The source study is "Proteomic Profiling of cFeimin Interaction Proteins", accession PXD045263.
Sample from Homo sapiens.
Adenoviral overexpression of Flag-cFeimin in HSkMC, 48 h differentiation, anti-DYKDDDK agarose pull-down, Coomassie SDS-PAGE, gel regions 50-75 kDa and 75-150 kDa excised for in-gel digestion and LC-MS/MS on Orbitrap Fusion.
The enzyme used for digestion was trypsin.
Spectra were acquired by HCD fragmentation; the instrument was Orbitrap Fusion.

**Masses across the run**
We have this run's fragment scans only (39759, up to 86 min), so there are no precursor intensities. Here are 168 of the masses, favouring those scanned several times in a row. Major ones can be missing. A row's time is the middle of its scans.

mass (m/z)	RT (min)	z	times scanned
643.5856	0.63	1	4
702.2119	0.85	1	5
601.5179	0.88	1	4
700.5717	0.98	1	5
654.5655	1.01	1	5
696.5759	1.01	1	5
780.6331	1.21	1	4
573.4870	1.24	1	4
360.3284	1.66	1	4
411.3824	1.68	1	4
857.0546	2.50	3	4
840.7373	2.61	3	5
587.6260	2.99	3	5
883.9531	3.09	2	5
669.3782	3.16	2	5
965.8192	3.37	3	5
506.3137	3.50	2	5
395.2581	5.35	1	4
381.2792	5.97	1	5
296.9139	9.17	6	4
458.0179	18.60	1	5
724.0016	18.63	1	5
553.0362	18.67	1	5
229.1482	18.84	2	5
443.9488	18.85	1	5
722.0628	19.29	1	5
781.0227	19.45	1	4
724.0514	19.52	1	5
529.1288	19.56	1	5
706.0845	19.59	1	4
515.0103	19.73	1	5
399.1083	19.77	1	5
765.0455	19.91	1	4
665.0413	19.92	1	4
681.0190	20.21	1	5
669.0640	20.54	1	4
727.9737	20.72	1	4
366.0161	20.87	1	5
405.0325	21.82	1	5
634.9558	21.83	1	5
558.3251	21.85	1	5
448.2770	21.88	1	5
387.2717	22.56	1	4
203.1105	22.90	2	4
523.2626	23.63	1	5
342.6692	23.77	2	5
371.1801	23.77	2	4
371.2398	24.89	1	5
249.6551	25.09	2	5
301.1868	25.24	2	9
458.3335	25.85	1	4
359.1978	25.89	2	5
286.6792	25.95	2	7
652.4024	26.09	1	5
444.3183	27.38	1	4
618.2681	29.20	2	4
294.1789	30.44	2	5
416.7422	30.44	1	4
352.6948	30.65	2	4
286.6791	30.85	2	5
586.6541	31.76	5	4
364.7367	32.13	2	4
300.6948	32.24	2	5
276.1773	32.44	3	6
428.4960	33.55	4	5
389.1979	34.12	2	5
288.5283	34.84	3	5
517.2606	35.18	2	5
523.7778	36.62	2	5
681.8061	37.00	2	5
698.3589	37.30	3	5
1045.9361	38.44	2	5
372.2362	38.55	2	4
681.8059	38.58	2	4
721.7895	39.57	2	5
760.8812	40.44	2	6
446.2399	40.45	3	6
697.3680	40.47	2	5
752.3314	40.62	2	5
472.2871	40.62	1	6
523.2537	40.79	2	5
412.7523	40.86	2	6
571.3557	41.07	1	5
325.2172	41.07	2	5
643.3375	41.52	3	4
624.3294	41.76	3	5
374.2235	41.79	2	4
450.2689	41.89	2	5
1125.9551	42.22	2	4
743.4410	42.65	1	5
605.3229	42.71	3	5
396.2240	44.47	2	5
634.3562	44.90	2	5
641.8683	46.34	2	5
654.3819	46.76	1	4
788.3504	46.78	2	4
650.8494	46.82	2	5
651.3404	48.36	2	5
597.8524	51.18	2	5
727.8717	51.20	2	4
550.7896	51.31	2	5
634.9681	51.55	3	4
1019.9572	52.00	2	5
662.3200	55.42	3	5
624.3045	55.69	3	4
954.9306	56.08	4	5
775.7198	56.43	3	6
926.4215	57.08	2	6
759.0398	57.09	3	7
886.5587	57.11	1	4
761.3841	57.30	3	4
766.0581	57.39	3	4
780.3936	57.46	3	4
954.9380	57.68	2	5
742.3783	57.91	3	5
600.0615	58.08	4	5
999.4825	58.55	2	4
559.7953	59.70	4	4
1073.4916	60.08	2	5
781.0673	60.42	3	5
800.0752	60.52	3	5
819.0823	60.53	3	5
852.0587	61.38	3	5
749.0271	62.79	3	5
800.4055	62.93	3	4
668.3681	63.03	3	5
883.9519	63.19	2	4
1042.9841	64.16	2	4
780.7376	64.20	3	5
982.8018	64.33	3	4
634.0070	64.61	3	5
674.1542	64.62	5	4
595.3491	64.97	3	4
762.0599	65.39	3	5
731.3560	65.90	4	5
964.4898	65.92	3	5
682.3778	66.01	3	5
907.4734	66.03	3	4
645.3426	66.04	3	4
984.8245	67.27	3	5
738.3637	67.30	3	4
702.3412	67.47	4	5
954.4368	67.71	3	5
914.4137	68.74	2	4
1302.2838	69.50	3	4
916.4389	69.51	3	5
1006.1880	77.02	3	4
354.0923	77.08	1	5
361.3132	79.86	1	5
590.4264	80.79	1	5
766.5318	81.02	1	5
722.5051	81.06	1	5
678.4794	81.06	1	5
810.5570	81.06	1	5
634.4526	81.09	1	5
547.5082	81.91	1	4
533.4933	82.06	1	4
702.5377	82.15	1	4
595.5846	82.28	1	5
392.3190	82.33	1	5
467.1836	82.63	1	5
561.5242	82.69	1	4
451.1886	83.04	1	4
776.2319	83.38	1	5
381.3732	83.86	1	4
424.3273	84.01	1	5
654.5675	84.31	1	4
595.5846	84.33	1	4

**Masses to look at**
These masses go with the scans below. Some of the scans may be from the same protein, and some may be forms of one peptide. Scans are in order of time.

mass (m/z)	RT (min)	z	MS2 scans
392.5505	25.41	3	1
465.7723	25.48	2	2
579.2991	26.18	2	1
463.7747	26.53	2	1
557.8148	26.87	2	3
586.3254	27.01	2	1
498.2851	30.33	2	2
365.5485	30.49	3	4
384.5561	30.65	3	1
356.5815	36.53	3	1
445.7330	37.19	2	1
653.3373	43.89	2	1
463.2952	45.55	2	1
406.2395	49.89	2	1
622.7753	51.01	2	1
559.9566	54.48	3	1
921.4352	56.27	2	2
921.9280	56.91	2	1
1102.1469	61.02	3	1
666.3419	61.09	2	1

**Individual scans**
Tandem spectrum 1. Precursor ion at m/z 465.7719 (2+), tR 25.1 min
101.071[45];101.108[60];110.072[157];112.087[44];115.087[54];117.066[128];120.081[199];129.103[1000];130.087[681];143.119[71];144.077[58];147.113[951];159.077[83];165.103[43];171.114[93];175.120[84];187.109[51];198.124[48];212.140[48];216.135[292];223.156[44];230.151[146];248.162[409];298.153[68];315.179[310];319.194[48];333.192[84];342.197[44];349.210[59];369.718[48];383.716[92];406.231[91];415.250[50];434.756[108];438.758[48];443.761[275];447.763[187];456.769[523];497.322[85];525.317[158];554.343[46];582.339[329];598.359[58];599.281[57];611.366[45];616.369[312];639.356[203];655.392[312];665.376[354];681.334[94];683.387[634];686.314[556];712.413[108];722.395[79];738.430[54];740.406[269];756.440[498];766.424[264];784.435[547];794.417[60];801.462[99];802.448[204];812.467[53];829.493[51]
Assigned peaks: 101.108: K immonium, 112.087: R-NH3 immonium, 129.103: y1-H2O, 130.087: y1-NH3, 143.119: internal-LG-CO, 147.113: y1, 159.077: b2, 171.114: internal-LG, 230.151: y2-H2O, 248.162: y2, 298.153: b3-NH3, 315.179: b3, 333.192: b7-H2O++, 342.197: b7++, 349.210: y3, 383.716: b8-H2O++, 406.231: y4, 415.250: y8++, 456.769: precursor-H2O++, 497.322: a5, 525.317: b5, 554.343: a6, 582.339: b6, 598.359: y6-H2O, 616.369: y6, 655.392: a7, 665.376: b7-H2O, 683.387: b7, 756.440: a8, 766.424: b8-H2O, 784.435: b8, 812.467: y8-NH3, 829.493: y8
Call: TGRPLGTTK [99%]
Protein: UPF0461 protein C5orf24 (C5orf24, Q7Z6I8)

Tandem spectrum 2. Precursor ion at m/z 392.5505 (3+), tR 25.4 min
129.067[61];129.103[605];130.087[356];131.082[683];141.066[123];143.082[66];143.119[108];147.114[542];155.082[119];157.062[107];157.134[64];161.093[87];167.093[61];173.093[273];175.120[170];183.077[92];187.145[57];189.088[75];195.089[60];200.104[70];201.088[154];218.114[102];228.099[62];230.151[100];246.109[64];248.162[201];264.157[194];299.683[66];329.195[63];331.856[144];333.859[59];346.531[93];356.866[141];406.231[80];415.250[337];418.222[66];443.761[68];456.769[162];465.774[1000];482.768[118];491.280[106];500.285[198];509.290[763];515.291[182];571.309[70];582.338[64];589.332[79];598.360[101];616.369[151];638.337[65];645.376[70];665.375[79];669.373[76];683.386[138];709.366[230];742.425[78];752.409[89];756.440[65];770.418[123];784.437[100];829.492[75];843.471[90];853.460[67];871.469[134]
Compared with scan 1, this peptide measures about 245.10 Da heavier. The peaks in common include scan 1's y1, y2, y4, y6, y8 and y8++. Moved by the same mass: that scan's b5 to 770.418 (b7 here).
Assigned peaks: 129.103: y1-H2O, 130.087: y1-NH3, 131.082: a1, 147.114: y1, 161.093: internal-ST-CO, 189.088: internal-ST, 218.114: a2, 228.099: b2-H2O, 230.151: y2-H2O, 246.109: b2, 248.162: y2, 299.683: y6-H2O++, 406.231: y4, 415.250: y8++, 456.769: y9-H2O++, 465.774: y9++, 500.285: y10-H2O++, 509.290: y10++, 598.360: y6-H2O, 616.369: y6, 742.425: a7, 752.409: b7-H2O, 770.418: b7, 829.492: y8
Call: (+57.02)-TSTGRPLGTTK [85%]
Protein: UPF0461 protein C5orf24 (C5orf24, Q7Z6I8)

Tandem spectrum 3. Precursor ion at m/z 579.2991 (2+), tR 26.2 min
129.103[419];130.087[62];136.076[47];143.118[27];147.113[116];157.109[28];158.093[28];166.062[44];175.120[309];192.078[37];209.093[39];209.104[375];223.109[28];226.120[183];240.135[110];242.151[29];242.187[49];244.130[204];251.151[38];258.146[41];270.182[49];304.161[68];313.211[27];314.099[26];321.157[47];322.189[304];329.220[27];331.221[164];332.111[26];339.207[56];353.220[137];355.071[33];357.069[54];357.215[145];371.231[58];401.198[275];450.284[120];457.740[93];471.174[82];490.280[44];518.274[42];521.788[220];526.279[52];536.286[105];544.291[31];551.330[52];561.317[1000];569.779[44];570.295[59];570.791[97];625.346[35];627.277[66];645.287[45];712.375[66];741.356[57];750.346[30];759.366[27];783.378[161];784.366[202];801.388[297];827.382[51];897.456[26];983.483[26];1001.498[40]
Assigned peaks: 157.109: y1-H2O, 158.093: y1-NH3, 175.120: y1, 226.120: b2-H2O, 244.130: b2, 313.211: y2-H2O, 329.220: a3, 331.221: y2, 339.207: b3-H2O, 357.215: b3, 401.198: y6++, 457.740: y7++, 471.174: internal-PEED, 521.788: y8++, 570.295: precursor-H2O++, 570.791: precursor-NH3++, 627.277: internal-PEEDR, 783.378: y6-H2O, 784.366: y6-NH3, 801.388: y6, 827.382: b7, 983.483: b8
Call: DKIPEEDRR [99%]
Protein: Heat shock 70 kDa protein 6 (HSPA6, P17066)

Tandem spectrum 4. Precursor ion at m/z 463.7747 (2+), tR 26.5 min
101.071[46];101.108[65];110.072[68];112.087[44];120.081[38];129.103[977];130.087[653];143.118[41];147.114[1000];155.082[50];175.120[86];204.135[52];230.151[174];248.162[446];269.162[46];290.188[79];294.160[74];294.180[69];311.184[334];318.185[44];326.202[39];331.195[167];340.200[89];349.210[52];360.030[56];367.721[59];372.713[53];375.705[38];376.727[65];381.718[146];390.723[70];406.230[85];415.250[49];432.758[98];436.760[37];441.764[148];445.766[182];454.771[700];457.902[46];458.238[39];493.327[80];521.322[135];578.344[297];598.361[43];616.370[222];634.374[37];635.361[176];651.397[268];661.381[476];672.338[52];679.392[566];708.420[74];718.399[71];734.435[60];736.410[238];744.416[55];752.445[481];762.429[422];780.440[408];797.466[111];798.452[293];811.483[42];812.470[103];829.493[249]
Assigned peaks: 101.108: K immonium, 112.087: R-NH3 immonium, 129.103: y1-H2O, 130.087: y1-NH3, 147.114: y1, 155.082: b2, 230.151: y2-H2O, 248.162: y2, 294.160: b3-NH3, 311.184: b3, 340.200: b7++, 349.210: y3, 381.718: b8-H2O++, 390.723: b8++, 406.230: y4, 415.250: y8++, 454.771: precursor-H2O++, 493.327: a5, 521.322: b5, 578.344: b6, 598.361: y6-H2O, 616.370: y6, 651.397: a7, 661.381: b7-H2O, 679.392: b7, 752.445: a8, 762.429: b8-H2O, 780.440: b8, 811.483: y8-H2O, 812.470: y8-NH3, 829.493: y8
Call: PGRPLGTTK [99%]
Protein: UPF0461 protein C5orf24 (C5orf24, Q7Z6I8)

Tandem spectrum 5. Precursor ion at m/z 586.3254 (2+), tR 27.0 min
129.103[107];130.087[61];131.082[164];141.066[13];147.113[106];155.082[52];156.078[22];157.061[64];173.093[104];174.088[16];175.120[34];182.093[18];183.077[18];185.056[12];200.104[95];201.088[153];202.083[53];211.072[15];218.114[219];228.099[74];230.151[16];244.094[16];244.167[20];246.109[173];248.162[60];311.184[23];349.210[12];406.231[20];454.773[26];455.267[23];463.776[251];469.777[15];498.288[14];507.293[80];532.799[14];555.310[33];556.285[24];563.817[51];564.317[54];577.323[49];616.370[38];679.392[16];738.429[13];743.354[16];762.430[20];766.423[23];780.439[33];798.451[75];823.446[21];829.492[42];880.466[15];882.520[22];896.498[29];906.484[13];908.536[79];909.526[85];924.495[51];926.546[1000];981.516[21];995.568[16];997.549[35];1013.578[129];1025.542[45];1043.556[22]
Compared with scan 4, this peptide measures about 245.10 Da heavier. Recurring here: scan 4's y1, y2, y3, y4, y6 and y8. Shifted by that mass: that scan's b3 to 556.285 (b5 here), b5 to 766.423 (b7 here), b6 to 823.446 (b8 here), b7 to 924.495 (b9 here), b8 to 1025.542 (b10 here).
Assigned peaks: 129.103: y1-H2O, 130.087: y1-NH3, 131.082: a1, 147.113: y1, 155.082: internal-PG, 218.114: a2, 228.099: b2-H2O, 230.151: y2-H2O, 246.109: b2, 248.162: y2, 311.184: internal-PGR, 349.210: y3, 406.231: y4, 454.773: y9-H2O++, 455.267: y9-NH3++, 463.776: y9++, 498.288: y10-H2O++, 507.293: y10++, 556.285: b5, 577.323: precursor-H2O++, 616.370: y6, 738.429: a7, 766.423: b7, 823.446: b8, 829.492: y8, 896.498: a9, 906.484: b9-H2O, 908.536: y9-H2O, 909.526: y9-NH3, 924.495: b9, 926.546: y9, 995.568: y10-H2O, 997.549: a10, 1013.578: y10, 1025.542: b10
Call: (+57.02)-TSPGRPLGTTK [75%]
Protein: UPF0461 protein C5orf24 (C5orf24, Q7Z6I8), if the peptide is right

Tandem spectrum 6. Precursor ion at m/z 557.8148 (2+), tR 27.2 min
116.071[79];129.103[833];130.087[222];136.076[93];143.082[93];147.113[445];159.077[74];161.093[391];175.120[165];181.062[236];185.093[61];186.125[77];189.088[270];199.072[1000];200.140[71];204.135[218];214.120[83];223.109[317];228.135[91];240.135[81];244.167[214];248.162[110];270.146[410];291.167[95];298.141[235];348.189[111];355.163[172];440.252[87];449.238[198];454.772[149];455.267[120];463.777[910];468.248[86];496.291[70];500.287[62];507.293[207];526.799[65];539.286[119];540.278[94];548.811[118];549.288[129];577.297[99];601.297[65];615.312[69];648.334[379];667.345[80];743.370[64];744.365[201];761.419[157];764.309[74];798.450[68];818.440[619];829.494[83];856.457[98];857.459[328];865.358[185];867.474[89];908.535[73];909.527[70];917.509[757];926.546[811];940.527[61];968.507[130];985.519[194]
Relative to scan 4, the neutral mass is about 188.08 Da heavier. Shared peaks include scan 4's y1, y2 and y8. Shifted by that mass: scan 4's b7 to 867.474 (b9 here).
Assigned peaks: 129.103: y1-H2O, 130.087: y1-NH3, 147.113: y1, 161.093: a2, 189.088: b2, 248.162: y2, 454.772: y9-H2O++, 455.267: y9-NH3++, 463.777: y9++, 507.293: y10++, 548.811: precursor-H2O++, 829.494: y8, 867.474: b9, 908.535: y9-H2O, 909.527: y9-NH3, 926.546: y9
Call: TSPGRPLGTTK [99%]
Protein: UPF0461 protein C5orf24 (C5orf24, Q7Z6I8)

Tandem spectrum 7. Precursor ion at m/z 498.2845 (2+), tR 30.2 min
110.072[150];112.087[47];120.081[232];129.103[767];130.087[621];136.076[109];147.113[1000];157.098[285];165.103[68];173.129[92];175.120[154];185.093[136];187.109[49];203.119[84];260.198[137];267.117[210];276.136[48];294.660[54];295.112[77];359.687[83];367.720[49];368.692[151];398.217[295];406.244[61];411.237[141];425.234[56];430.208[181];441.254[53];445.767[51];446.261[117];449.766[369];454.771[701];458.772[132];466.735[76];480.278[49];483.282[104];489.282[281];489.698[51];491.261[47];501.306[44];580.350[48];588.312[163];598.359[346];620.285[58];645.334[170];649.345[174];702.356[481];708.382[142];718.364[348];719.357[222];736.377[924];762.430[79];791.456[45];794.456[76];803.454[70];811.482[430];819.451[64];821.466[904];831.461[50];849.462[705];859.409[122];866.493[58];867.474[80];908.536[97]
Assigned peaks: 112.087: R-NH3 immonium, 129.103: y1-H2O, 130.087: y1-NH3, 147.113: y1, 157.098: a2, 185.093: b2, 260.198: y2, 359.687: b8-H2O++, 368.692: b8++, 398.217: b4, 406.244: y8++, 425.234: b9++, 445.767: y9-H2O++, 446.261: y9-NH3++, 454.771: y9++, 489.282: precursor-H2O++, 501.306: y5, 580.350: y6-H2O, 598.359: y6, 649.345: b7, 708.382: a8, 718.364: b8-H2O, 719.357: b8-NH3, 736.377: b8, 794.456: y8-NH3, 811.482: y8, 821.466: a9, 849.462: b9, 908.536: y9
Call: SPGRPPGSIK [99%]
Protein: UPF0461 protein C5orf24 (C5orf24, Q7Z6I8)

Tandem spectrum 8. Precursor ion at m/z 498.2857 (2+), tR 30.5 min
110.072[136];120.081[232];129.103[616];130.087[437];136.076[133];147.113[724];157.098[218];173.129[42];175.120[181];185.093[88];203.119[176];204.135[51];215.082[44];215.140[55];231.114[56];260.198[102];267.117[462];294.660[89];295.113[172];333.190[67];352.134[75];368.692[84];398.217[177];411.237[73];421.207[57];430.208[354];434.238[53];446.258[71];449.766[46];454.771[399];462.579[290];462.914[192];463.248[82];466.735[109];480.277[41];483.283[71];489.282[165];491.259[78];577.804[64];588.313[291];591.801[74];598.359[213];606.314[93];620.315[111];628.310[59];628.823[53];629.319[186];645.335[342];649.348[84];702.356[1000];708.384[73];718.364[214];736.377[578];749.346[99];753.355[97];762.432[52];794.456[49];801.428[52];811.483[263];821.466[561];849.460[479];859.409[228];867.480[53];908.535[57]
Same precursor as scan 7 and at about the same time. Shared peaks include that scan's b8++, b9, y1, y2, y6, y8, y9 and y9++.
Assigned peaks: 129.103: y1-H2O, 130.087: y1-NH3, 147.113: y1, 157.098: a2, 185.093: b2, 260.198: y2, 368.692: b8++, 398.217: b4, 446.258: y9-NH3++, 454.771: y9++, 489.282: precursor-H2O++, 598.359: y6, 649.348: b7, 708.384: a8, 718.364: b8-H2O, 736.377: b8, 794.456: y8-NH3, 811.483: y8, 821.466: a9, 849.460: b9, 908.535: y9
Call: SPGRPPGSIK [99%]
Protein: UPF0461 protein C5orf24 (C5orf24, Q7Z6I8)

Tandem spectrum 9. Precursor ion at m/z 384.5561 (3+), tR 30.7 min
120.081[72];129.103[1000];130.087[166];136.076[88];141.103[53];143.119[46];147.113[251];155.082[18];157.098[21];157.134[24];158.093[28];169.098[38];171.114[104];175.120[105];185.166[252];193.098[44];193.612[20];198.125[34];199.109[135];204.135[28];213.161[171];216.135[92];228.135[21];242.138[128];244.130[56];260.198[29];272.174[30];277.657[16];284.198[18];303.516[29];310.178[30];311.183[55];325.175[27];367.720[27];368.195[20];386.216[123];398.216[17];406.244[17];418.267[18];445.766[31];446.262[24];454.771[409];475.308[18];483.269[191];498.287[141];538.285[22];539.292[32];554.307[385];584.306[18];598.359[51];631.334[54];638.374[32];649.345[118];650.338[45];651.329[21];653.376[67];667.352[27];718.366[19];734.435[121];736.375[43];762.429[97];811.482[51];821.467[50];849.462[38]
Against scan 8, this peptide measures about 156.09 Da heavier. The peaks in common include that scan's y1, y2, y6, y8 and y9++. Shifted by that mass: scan 8's b4 to 554.307 (b5 here).
Assigned peaks: 129.103: a1, 130.087: y1-NH3, 147.113: y1, 155.082: internal-PG, 157.098: b1, 216.135: a2, 244.130: b2, 260.198: y2, 277.657: b5++, 303.516: y9+++, 311.183: internal-PGR, 398.216: internal-SPGR, 406.244: y8++, 445.766: y9-H2O++, 446.262: y9-NH3++, 454.771: y9++, 498.287: y10++, 554.307: b5, 598.359: y6, 811.482: y8
Call: (+57.02)-VSPGRPPGSIK [90%]
Protein: UPF0461 protein C5orf24 (C5orf24, Q7Z6I8)

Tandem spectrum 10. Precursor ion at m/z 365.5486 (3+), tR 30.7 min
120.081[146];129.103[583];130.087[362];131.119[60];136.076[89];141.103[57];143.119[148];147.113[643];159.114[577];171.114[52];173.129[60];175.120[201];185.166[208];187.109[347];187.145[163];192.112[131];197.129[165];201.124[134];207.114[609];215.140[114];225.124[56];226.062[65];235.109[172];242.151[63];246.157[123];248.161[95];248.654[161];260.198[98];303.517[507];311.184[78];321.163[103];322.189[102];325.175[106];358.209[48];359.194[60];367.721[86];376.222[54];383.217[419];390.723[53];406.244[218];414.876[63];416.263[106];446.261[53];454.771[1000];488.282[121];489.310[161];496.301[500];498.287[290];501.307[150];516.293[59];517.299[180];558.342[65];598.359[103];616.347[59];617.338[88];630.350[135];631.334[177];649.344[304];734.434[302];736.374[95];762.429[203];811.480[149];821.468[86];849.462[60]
Against scan 9, the neutral mass is about 57.02 Da lighter. The peaks in common include scan 9's y1, y2, y6, y8, y8++, y9++, y9+++ and y10++. Moved by the same mass: scan 9's b2 to 187.109.
Assigned peaks: 129.103: y1-H2O, 130.087: y1-NH3, 147.113: y1, 159.114: a2, 187.109: b2, 242.151: y5-H2O++, 260.198: y2, 303.517: y9+++, 311.184: internal-PGR, 406.244: y8++, 446.261: y9-NH3++, 454.771: y9++, 498.287: y10++, 501.307: y5, 598.359: y6, 811.480: y8
Call: VSPGRPPGSIK [99%]
Protein: UPF0461 protein C5orf24 (C5orf24, Q7Z6I8)

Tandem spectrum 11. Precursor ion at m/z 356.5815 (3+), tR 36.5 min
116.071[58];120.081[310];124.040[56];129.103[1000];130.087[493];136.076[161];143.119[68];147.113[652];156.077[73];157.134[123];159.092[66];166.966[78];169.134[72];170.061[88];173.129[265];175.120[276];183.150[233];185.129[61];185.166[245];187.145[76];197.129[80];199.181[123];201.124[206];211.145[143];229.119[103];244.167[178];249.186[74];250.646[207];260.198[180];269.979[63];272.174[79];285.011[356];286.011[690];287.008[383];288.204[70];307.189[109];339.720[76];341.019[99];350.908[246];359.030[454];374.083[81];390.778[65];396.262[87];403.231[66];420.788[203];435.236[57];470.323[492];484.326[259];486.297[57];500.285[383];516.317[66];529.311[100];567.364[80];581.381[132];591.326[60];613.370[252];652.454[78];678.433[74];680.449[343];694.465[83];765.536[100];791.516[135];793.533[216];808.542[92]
Assigned peaks: 129.103: y1-H2O, 130.087: y1-NH3, 147.113: y1, 187.145: y3++, 211.145: b2-NH3, 260.198: y2, 339.720: b6-NH3++, 350.908: precursor-NH3+++, 396.262: b7-NH3++, 420.788: y7++, 470.323: y8++, 678.433: b6-NH3, 791.516: b7-NH3, 808.542: b7
Call: KVTRPLLLK [99%]
Protein: Copine-7 (CPNE7, Q9UBL6)

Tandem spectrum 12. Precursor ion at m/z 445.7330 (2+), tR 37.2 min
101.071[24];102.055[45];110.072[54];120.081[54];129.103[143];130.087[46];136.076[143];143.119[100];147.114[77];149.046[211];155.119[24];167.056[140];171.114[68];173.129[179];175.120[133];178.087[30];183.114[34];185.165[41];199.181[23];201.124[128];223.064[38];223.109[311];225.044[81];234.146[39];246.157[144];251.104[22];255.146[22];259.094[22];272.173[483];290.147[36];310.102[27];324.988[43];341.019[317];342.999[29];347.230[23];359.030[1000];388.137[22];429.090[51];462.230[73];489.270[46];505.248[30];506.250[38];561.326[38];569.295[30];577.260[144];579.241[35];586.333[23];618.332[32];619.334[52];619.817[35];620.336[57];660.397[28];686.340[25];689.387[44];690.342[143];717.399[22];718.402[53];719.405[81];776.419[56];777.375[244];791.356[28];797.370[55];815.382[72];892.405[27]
Assigned peaks: 173.129: a2, 175.120: y1, 183.114: b2-H2O, 201.124: b2, 223.109: y4-NH3++, 246.157: y2, 462.230: y4, 577.260: y5, 690.342: y6, 777.375: y7
Call: LSLDTDAR [99%]
Protein: SAFB-like transcription modulator (SLTM, Q9NWH9)

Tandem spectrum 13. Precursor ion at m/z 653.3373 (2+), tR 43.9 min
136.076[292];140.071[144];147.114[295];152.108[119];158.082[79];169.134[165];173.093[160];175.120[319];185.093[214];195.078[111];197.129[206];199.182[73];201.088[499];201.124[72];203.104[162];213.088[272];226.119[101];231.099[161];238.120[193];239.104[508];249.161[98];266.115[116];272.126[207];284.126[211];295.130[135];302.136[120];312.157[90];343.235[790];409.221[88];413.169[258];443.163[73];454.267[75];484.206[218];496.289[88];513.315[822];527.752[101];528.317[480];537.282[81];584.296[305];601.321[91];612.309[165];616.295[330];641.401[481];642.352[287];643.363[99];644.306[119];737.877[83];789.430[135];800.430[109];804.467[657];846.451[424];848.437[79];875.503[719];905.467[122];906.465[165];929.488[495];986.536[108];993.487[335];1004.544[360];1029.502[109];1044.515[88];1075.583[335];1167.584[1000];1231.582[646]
Assigned peaks: 136.076: Y immonium, 147.114: y1, 203.104: a2, 213.088: b2-H2O, 231.099: b2, 272.126: internal-AEA, 284.126: b3-H2O, 302.136: b3, 343.235: y3, 413.169: b4-H2O, 454.267: y4-NH3, 484.206: b5-H2O, 528.317: y5, 641.401: y6, 804.467: y7, 875.503: y8, 986.536: y9-H2O, 1004.544: y9, 1075.583: y10
Call: ETAEAYLGQPVK [99%]
Protein: Heat shock 70 kDa protein 6 (HSPA6, P17066) (or a close relative)

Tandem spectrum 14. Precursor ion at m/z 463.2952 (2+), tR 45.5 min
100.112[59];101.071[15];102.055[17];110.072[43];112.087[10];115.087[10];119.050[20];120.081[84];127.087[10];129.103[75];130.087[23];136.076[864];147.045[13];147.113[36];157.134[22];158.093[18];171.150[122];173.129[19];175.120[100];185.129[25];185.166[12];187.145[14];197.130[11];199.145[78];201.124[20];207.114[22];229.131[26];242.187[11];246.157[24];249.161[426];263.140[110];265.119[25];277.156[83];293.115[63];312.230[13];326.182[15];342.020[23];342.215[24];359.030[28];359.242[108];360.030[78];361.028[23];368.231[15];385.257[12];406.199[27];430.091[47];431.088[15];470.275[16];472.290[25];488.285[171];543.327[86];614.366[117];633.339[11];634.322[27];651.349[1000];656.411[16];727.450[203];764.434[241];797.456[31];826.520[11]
Assigned peaks: 112.087: R-NH3 immonium, 158.093: y1-NH3, 171.150: a2, 175.120: y1, 199.145: b2, 312.230: b3, 368.231: y3-NH3, 385.257: y3, 472.290: y4, 543.327: y5, 614.366: y6, 727.450: y7, 826.520: y8
Call: VVLAASPLR [99%]
Protein: Protein mono-ADP-ribosyltransferase PARP12 (PARP12, Q9H0J9)

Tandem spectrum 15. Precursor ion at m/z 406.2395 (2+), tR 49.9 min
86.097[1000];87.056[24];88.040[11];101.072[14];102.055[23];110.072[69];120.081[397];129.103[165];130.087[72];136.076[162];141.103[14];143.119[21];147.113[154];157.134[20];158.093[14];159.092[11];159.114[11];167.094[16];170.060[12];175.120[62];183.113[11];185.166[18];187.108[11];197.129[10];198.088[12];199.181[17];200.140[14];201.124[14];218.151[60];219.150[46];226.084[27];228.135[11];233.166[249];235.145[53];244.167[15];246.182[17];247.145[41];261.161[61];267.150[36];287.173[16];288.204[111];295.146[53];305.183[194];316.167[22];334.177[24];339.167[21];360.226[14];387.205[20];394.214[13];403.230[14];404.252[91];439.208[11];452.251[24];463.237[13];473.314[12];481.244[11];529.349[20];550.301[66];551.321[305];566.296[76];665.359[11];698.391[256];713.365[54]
Assigned peaks: 86.097: L/I immonium, 120.081: F immonium, 129.103: y1-H2O, 130.087: y1-NH3, 147.113: y1, 159.114: internal-VS-CO, 187.108: internal-VS, 200.140: y2-H2O, 201.124: y2-NH3, 218.151: y2, 219.150: internal-FV-CO, 233.166: a2, 247.145: internal-FV, 261.161: b2, 267.150: internal-FF-CO, 287.173: y3-H2O, 295.146: internal-FF, 305.183: y3, 316.167: internal-FVS-H2O, 334.177: internal-FVS, 394.214: internal-FFV, 404.252: y4, 481.244: internal-FFVS, 551.321: y5, 698.391: y6
Call: IFFVSAK [90%]
Apparently also in the isolation window: (-17.03)-QNILVGGK (2+), giving 226.084: b2, 339.167: b3, 360.226: y4, 452.251: b4, 473.314: y5

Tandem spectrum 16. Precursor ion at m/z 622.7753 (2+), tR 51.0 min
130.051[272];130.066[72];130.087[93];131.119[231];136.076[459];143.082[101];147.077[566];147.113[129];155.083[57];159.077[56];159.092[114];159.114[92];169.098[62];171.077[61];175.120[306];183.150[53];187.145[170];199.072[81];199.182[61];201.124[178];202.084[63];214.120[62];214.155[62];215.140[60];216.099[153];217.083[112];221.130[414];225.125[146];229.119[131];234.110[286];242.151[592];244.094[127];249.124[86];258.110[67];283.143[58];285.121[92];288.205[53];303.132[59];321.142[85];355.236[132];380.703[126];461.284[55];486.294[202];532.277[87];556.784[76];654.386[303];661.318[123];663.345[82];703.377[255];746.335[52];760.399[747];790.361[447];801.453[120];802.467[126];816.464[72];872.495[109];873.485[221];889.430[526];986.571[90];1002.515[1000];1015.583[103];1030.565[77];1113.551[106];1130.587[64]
Assigned peaks: 130.051: y1-NH3, 136.076: Y immonium, 143.082: b2, 147.077: y1, 216.099: y2-H2O, 217.083: y2-NH3, 234.110: y2, 258.110: b3, 303.132: y3-H2O, 321.142: y3
Call: AADQFDIYSSQ [99%]
Protein: UPF0461 protein C5orf24 (C5orf24, Q7Z6I8)

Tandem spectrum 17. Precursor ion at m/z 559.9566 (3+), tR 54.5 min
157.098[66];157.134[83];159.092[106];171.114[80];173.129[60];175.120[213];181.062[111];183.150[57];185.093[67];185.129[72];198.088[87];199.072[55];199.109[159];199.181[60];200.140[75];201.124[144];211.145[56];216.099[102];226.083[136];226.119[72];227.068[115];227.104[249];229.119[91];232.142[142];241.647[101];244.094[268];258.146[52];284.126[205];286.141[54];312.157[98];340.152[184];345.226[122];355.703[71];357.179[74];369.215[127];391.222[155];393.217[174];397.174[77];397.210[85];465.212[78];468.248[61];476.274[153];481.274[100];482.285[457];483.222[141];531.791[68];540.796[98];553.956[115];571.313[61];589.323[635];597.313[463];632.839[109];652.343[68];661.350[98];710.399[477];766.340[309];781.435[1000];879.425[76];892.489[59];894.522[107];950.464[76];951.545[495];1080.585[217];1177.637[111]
Assigned peaks: -
Call: unassigned

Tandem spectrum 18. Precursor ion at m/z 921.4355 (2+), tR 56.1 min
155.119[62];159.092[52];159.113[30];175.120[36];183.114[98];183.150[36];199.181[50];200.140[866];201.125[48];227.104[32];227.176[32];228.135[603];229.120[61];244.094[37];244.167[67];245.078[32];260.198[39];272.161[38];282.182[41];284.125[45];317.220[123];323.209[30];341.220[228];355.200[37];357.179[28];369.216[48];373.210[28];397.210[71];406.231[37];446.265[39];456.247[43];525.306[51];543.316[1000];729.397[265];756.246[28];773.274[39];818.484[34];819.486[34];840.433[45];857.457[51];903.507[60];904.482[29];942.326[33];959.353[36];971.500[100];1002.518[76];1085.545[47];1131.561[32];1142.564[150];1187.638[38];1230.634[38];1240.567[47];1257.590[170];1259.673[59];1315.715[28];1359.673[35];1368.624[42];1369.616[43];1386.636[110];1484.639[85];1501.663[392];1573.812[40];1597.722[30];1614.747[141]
Assigned peaks: 159.092: W immonium, 199.181: internal-LI-CO, 200.140: a2, 201.125: internal-ID-CO, 227.104: internal-PE, 227.176: internal-LI, 228.135: b2, 229.120: internal-ID, 245.078: internal-DE, 260.198: y2, 284.125: internal-PEG, 317.220: y3, 323.209: b3-H2O, 341.220: b3, 397.210: internal-PEGL, 446.265: y4, 456.247: b4, 525.306: y5-H2O, 543.316: y5, 729.397: y6, 840.433: y7-NH3, 857.457: y7, 971.500: y8, 1085.545: y9, 1142.564: y10, 1240.567: y11-NH3, 1257.590: y11, 1368.624: y12-H2O, 1369.616: y12-NH3, 1386.636: y12, 1484.639: y13-NH3, 1501.663: y13, 1597.722: y14-NH3, 1614.747: y14
Call: NLIDEDGNNQWPEGLK [99%]
Protein: Importin-5 (IPO5, O00410)

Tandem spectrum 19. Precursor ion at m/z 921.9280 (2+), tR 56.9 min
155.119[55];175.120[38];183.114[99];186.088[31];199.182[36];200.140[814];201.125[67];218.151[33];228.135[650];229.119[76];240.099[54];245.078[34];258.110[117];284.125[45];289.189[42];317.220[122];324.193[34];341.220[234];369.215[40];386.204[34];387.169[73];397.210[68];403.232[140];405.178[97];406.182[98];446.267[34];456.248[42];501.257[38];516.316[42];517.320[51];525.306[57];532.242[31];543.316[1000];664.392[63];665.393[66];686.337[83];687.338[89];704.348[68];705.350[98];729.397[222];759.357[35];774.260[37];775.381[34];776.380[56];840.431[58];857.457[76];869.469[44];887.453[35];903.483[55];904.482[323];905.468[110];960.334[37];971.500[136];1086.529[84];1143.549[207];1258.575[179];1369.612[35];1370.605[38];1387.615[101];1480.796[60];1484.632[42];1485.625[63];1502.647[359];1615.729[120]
Against scan 18, the neutral mass is about 0.98 Da heavier. Shared peaks include scan 18's b3, b4, y3, y4, y5, y6, y7 and y8. Shifted by that mass: that scan's y9 to 1086.529, y10 to 1143.549, y11 to 1258.575, y12 to 1387.615, y13 to 1502.647.
Assigned peaks: 200.140: a2, 201.125: internal-ID-CO, 228.135: b2, 229.119: internal-ID, 245.078: internal-DE, 284.125: internal-PEG, 317.220: y3, 324.193: b3-NH3, 341.220: b3, 397.210: internal-PEGL, 446.267: y4, 456.248: b4, 525.306: y5-H2O, 543.316: y5, 729.397: y6, 840.431: y7-NH3, 857.457: y7, 971.500: y8, 1086.529: y9, 1143.549: y10, 1258.575: y11, 1369.612: y12-H2O, 1370.605: y12-NH3, 1387.615: y12, 1484.632: y13-H2O, 1485.625: y13-NH3, 1502.647: y13, 1615.729: y14
Call: NLIDEDGN(+0.98)NQWPEGLK [95%]
Protein: Importin-5 (IPO5, O00410)

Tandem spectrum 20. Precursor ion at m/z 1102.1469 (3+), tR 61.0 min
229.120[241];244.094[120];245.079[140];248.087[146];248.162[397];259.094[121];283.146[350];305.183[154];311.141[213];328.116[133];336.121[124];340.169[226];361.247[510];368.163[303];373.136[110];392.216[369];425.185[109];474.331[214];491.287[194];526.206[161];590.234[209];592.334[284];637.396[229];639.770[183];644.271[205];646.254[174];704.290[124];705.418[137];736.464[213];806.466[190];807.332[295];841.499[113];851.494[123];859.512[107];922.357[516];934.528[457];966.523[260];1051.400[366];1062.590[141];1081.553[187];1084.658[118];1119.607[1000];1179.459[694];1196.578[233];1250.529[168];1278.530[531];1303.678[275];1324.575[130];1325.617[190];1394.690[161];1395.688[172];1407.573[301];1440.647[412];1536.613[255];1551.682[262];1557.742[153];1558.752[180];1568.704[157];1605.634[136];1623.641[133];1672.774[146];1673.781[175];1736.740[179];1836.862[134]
Assigned peaks: 229.120: internal-VE, 244.094: internal-QD, 245.079: internal-DE, 248.162: y2, 259.094: internal-EE, 361.247: y3, 373.136: internal-QDE, 474.331: y4, 491.287: internal-YILT, 526.206: b8++, 590.234: b9++, 637.396: y5, 639.770: b10++, 644.271: b5, 704.290: b11++, 736.464: y6, 807.332: b6, 851.494: y7, 922.357: b7, 966.523: y8, 1051.400: b8, 1081.553: y9, 1179.459: b9, 1196.578: y10, 1250.529: a10, 1278.530: b10, 1325.617: y11, 1407.573: b11, 1440.647: y12, 1536.613: b12, 1551.682: y13-NH3, 1568.704: y13, 1605.634: b13-H2O, 1623.641: b13, 1736.740: b14
Call: RQDEDYDEQVEESLQDEDDN(+0.98)DVYILTK [99%]
Protein: Importin-5 (IPO5, O00410)

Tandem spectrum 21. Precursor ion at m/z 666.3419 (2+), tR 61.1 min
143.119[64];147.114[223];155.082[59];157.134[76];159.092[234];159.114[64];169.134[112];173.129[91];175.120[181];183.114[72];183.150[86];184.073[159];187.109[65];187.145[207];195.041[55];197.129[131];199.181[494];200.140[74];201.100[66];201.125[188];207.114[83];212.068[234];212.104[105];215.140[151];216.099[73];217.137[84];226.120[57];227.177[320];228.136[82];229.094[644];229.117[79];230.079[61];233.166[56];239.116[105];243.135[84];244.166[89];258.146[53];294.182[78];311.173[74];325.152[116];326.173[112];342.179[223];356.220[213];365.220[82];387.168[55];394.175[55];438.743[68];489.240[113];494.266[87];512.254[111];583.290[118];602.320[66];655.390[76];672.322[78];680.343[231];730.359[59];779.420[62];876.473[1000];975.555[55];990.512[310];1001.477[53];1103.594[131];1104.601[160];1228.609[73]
Assigned peaks: 147.114: y1, 159.092: W immonium, 169.134: internal-PV-CO, 197.129: internal-PV, 200.140: internal-NL-CO, 201.100: a2, 212.068: b2-NH3, 212.104: internal-NP, 228.136: internal-NL, 229.094: b2, 294.182: y2, 311.173: internal-NPV, 325.152: b3-NH3, 342.179: b3, 365.220: y3, 387.168: internal-WEA, 494.266: y4, 512.254: internal-PVWE, 583.290: internal-PVWEA, 680.343: y5, 730.359: internal-PVWEAF, 779.420: y6, 876.473: y7, 990.512: y8, 1103.594: y9, 1104.601: y9 isotope
Call: NNLNPVWEAFK [99%]
Protein: Copine-7 (CPNE7, Q9UBL6)

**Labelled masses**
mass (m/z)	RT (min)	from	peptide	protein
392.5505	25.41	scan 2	(+57.02)-TSTGRPLGTTK	C5orf24
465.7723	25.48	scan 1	TGRPLGTTK	C5orf24
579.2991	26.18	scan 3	DKIPEEDRR	HSPA6
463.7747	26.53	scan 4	PGRPLGTTK	C5orf24
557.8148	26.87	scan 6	TSPGRPLGTTK	C5orf24
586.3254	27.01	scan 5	(+57.02)-TSPGRPLGTTK (uncertain)	C5orf24, if the peptide is right
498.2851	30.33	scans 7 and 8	SPGRPPGSIK	C5orf24
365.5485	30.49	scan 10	VSPGRPPGSIK	C5orf24
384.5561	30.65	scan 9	(+57.02)-VSPGRPPGSIK	C5orf24
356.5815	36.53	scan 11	KVTRPLLLK	CPNE7
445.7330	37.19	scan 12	LSLDTDAR	SLTM
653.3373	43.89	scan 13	ETAEAYLGQPVK	HSPA6 (or a close relative)
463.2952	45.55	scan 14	VVLAASPLR	PARP12
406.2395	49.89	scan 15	IFFVSAK	-
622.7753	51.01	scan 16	AADQFDIYSSQ	C5orf24
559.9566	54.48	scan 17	unassigned	-
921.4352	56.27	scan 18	NLIDEDGNNQWPEGLK	IPO5
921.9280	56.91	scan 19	NLIDEDGN(+0.98)NQWPEGLK	IPO5
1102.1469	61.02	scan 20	RQDEDYDEQVEESLQDEDDN(+0.98)DVYILTK	IPO5
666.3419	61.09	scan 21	NNLNPVWEAFK	CPNE7

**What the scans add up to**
- Scans 1, 2, 4, 6, 7, 8, 9, 10 and 16: 7 peptides of UPF0461 protein C5orf24 (C5orf24, Q7Z6I8). These scans cover residues 28-38, 104-114, 120-130 and 136-146 of its 188 residues. Scan 5 may belong here too.
- Scans 3 and 13: 2 peptides of Heat shock 70 kDa protein 6 (HSPA6, P17066). These scans cover residues 131-142 and 562-570 of its 643 residues. 1 of the peptides could also come from a close relative.
- Scans 11 and 21: 2 peptides of Copine-7 (CPNE7, Q9UBL6). These scans cover residues 200-208 and 276-286 of its 633 residues.
- Scans 18, 19 and 20: 2 peptides of Importin-5 (IPO5, O00410). These scans cover residues 119-134 and 815-841 of its 1097 residues.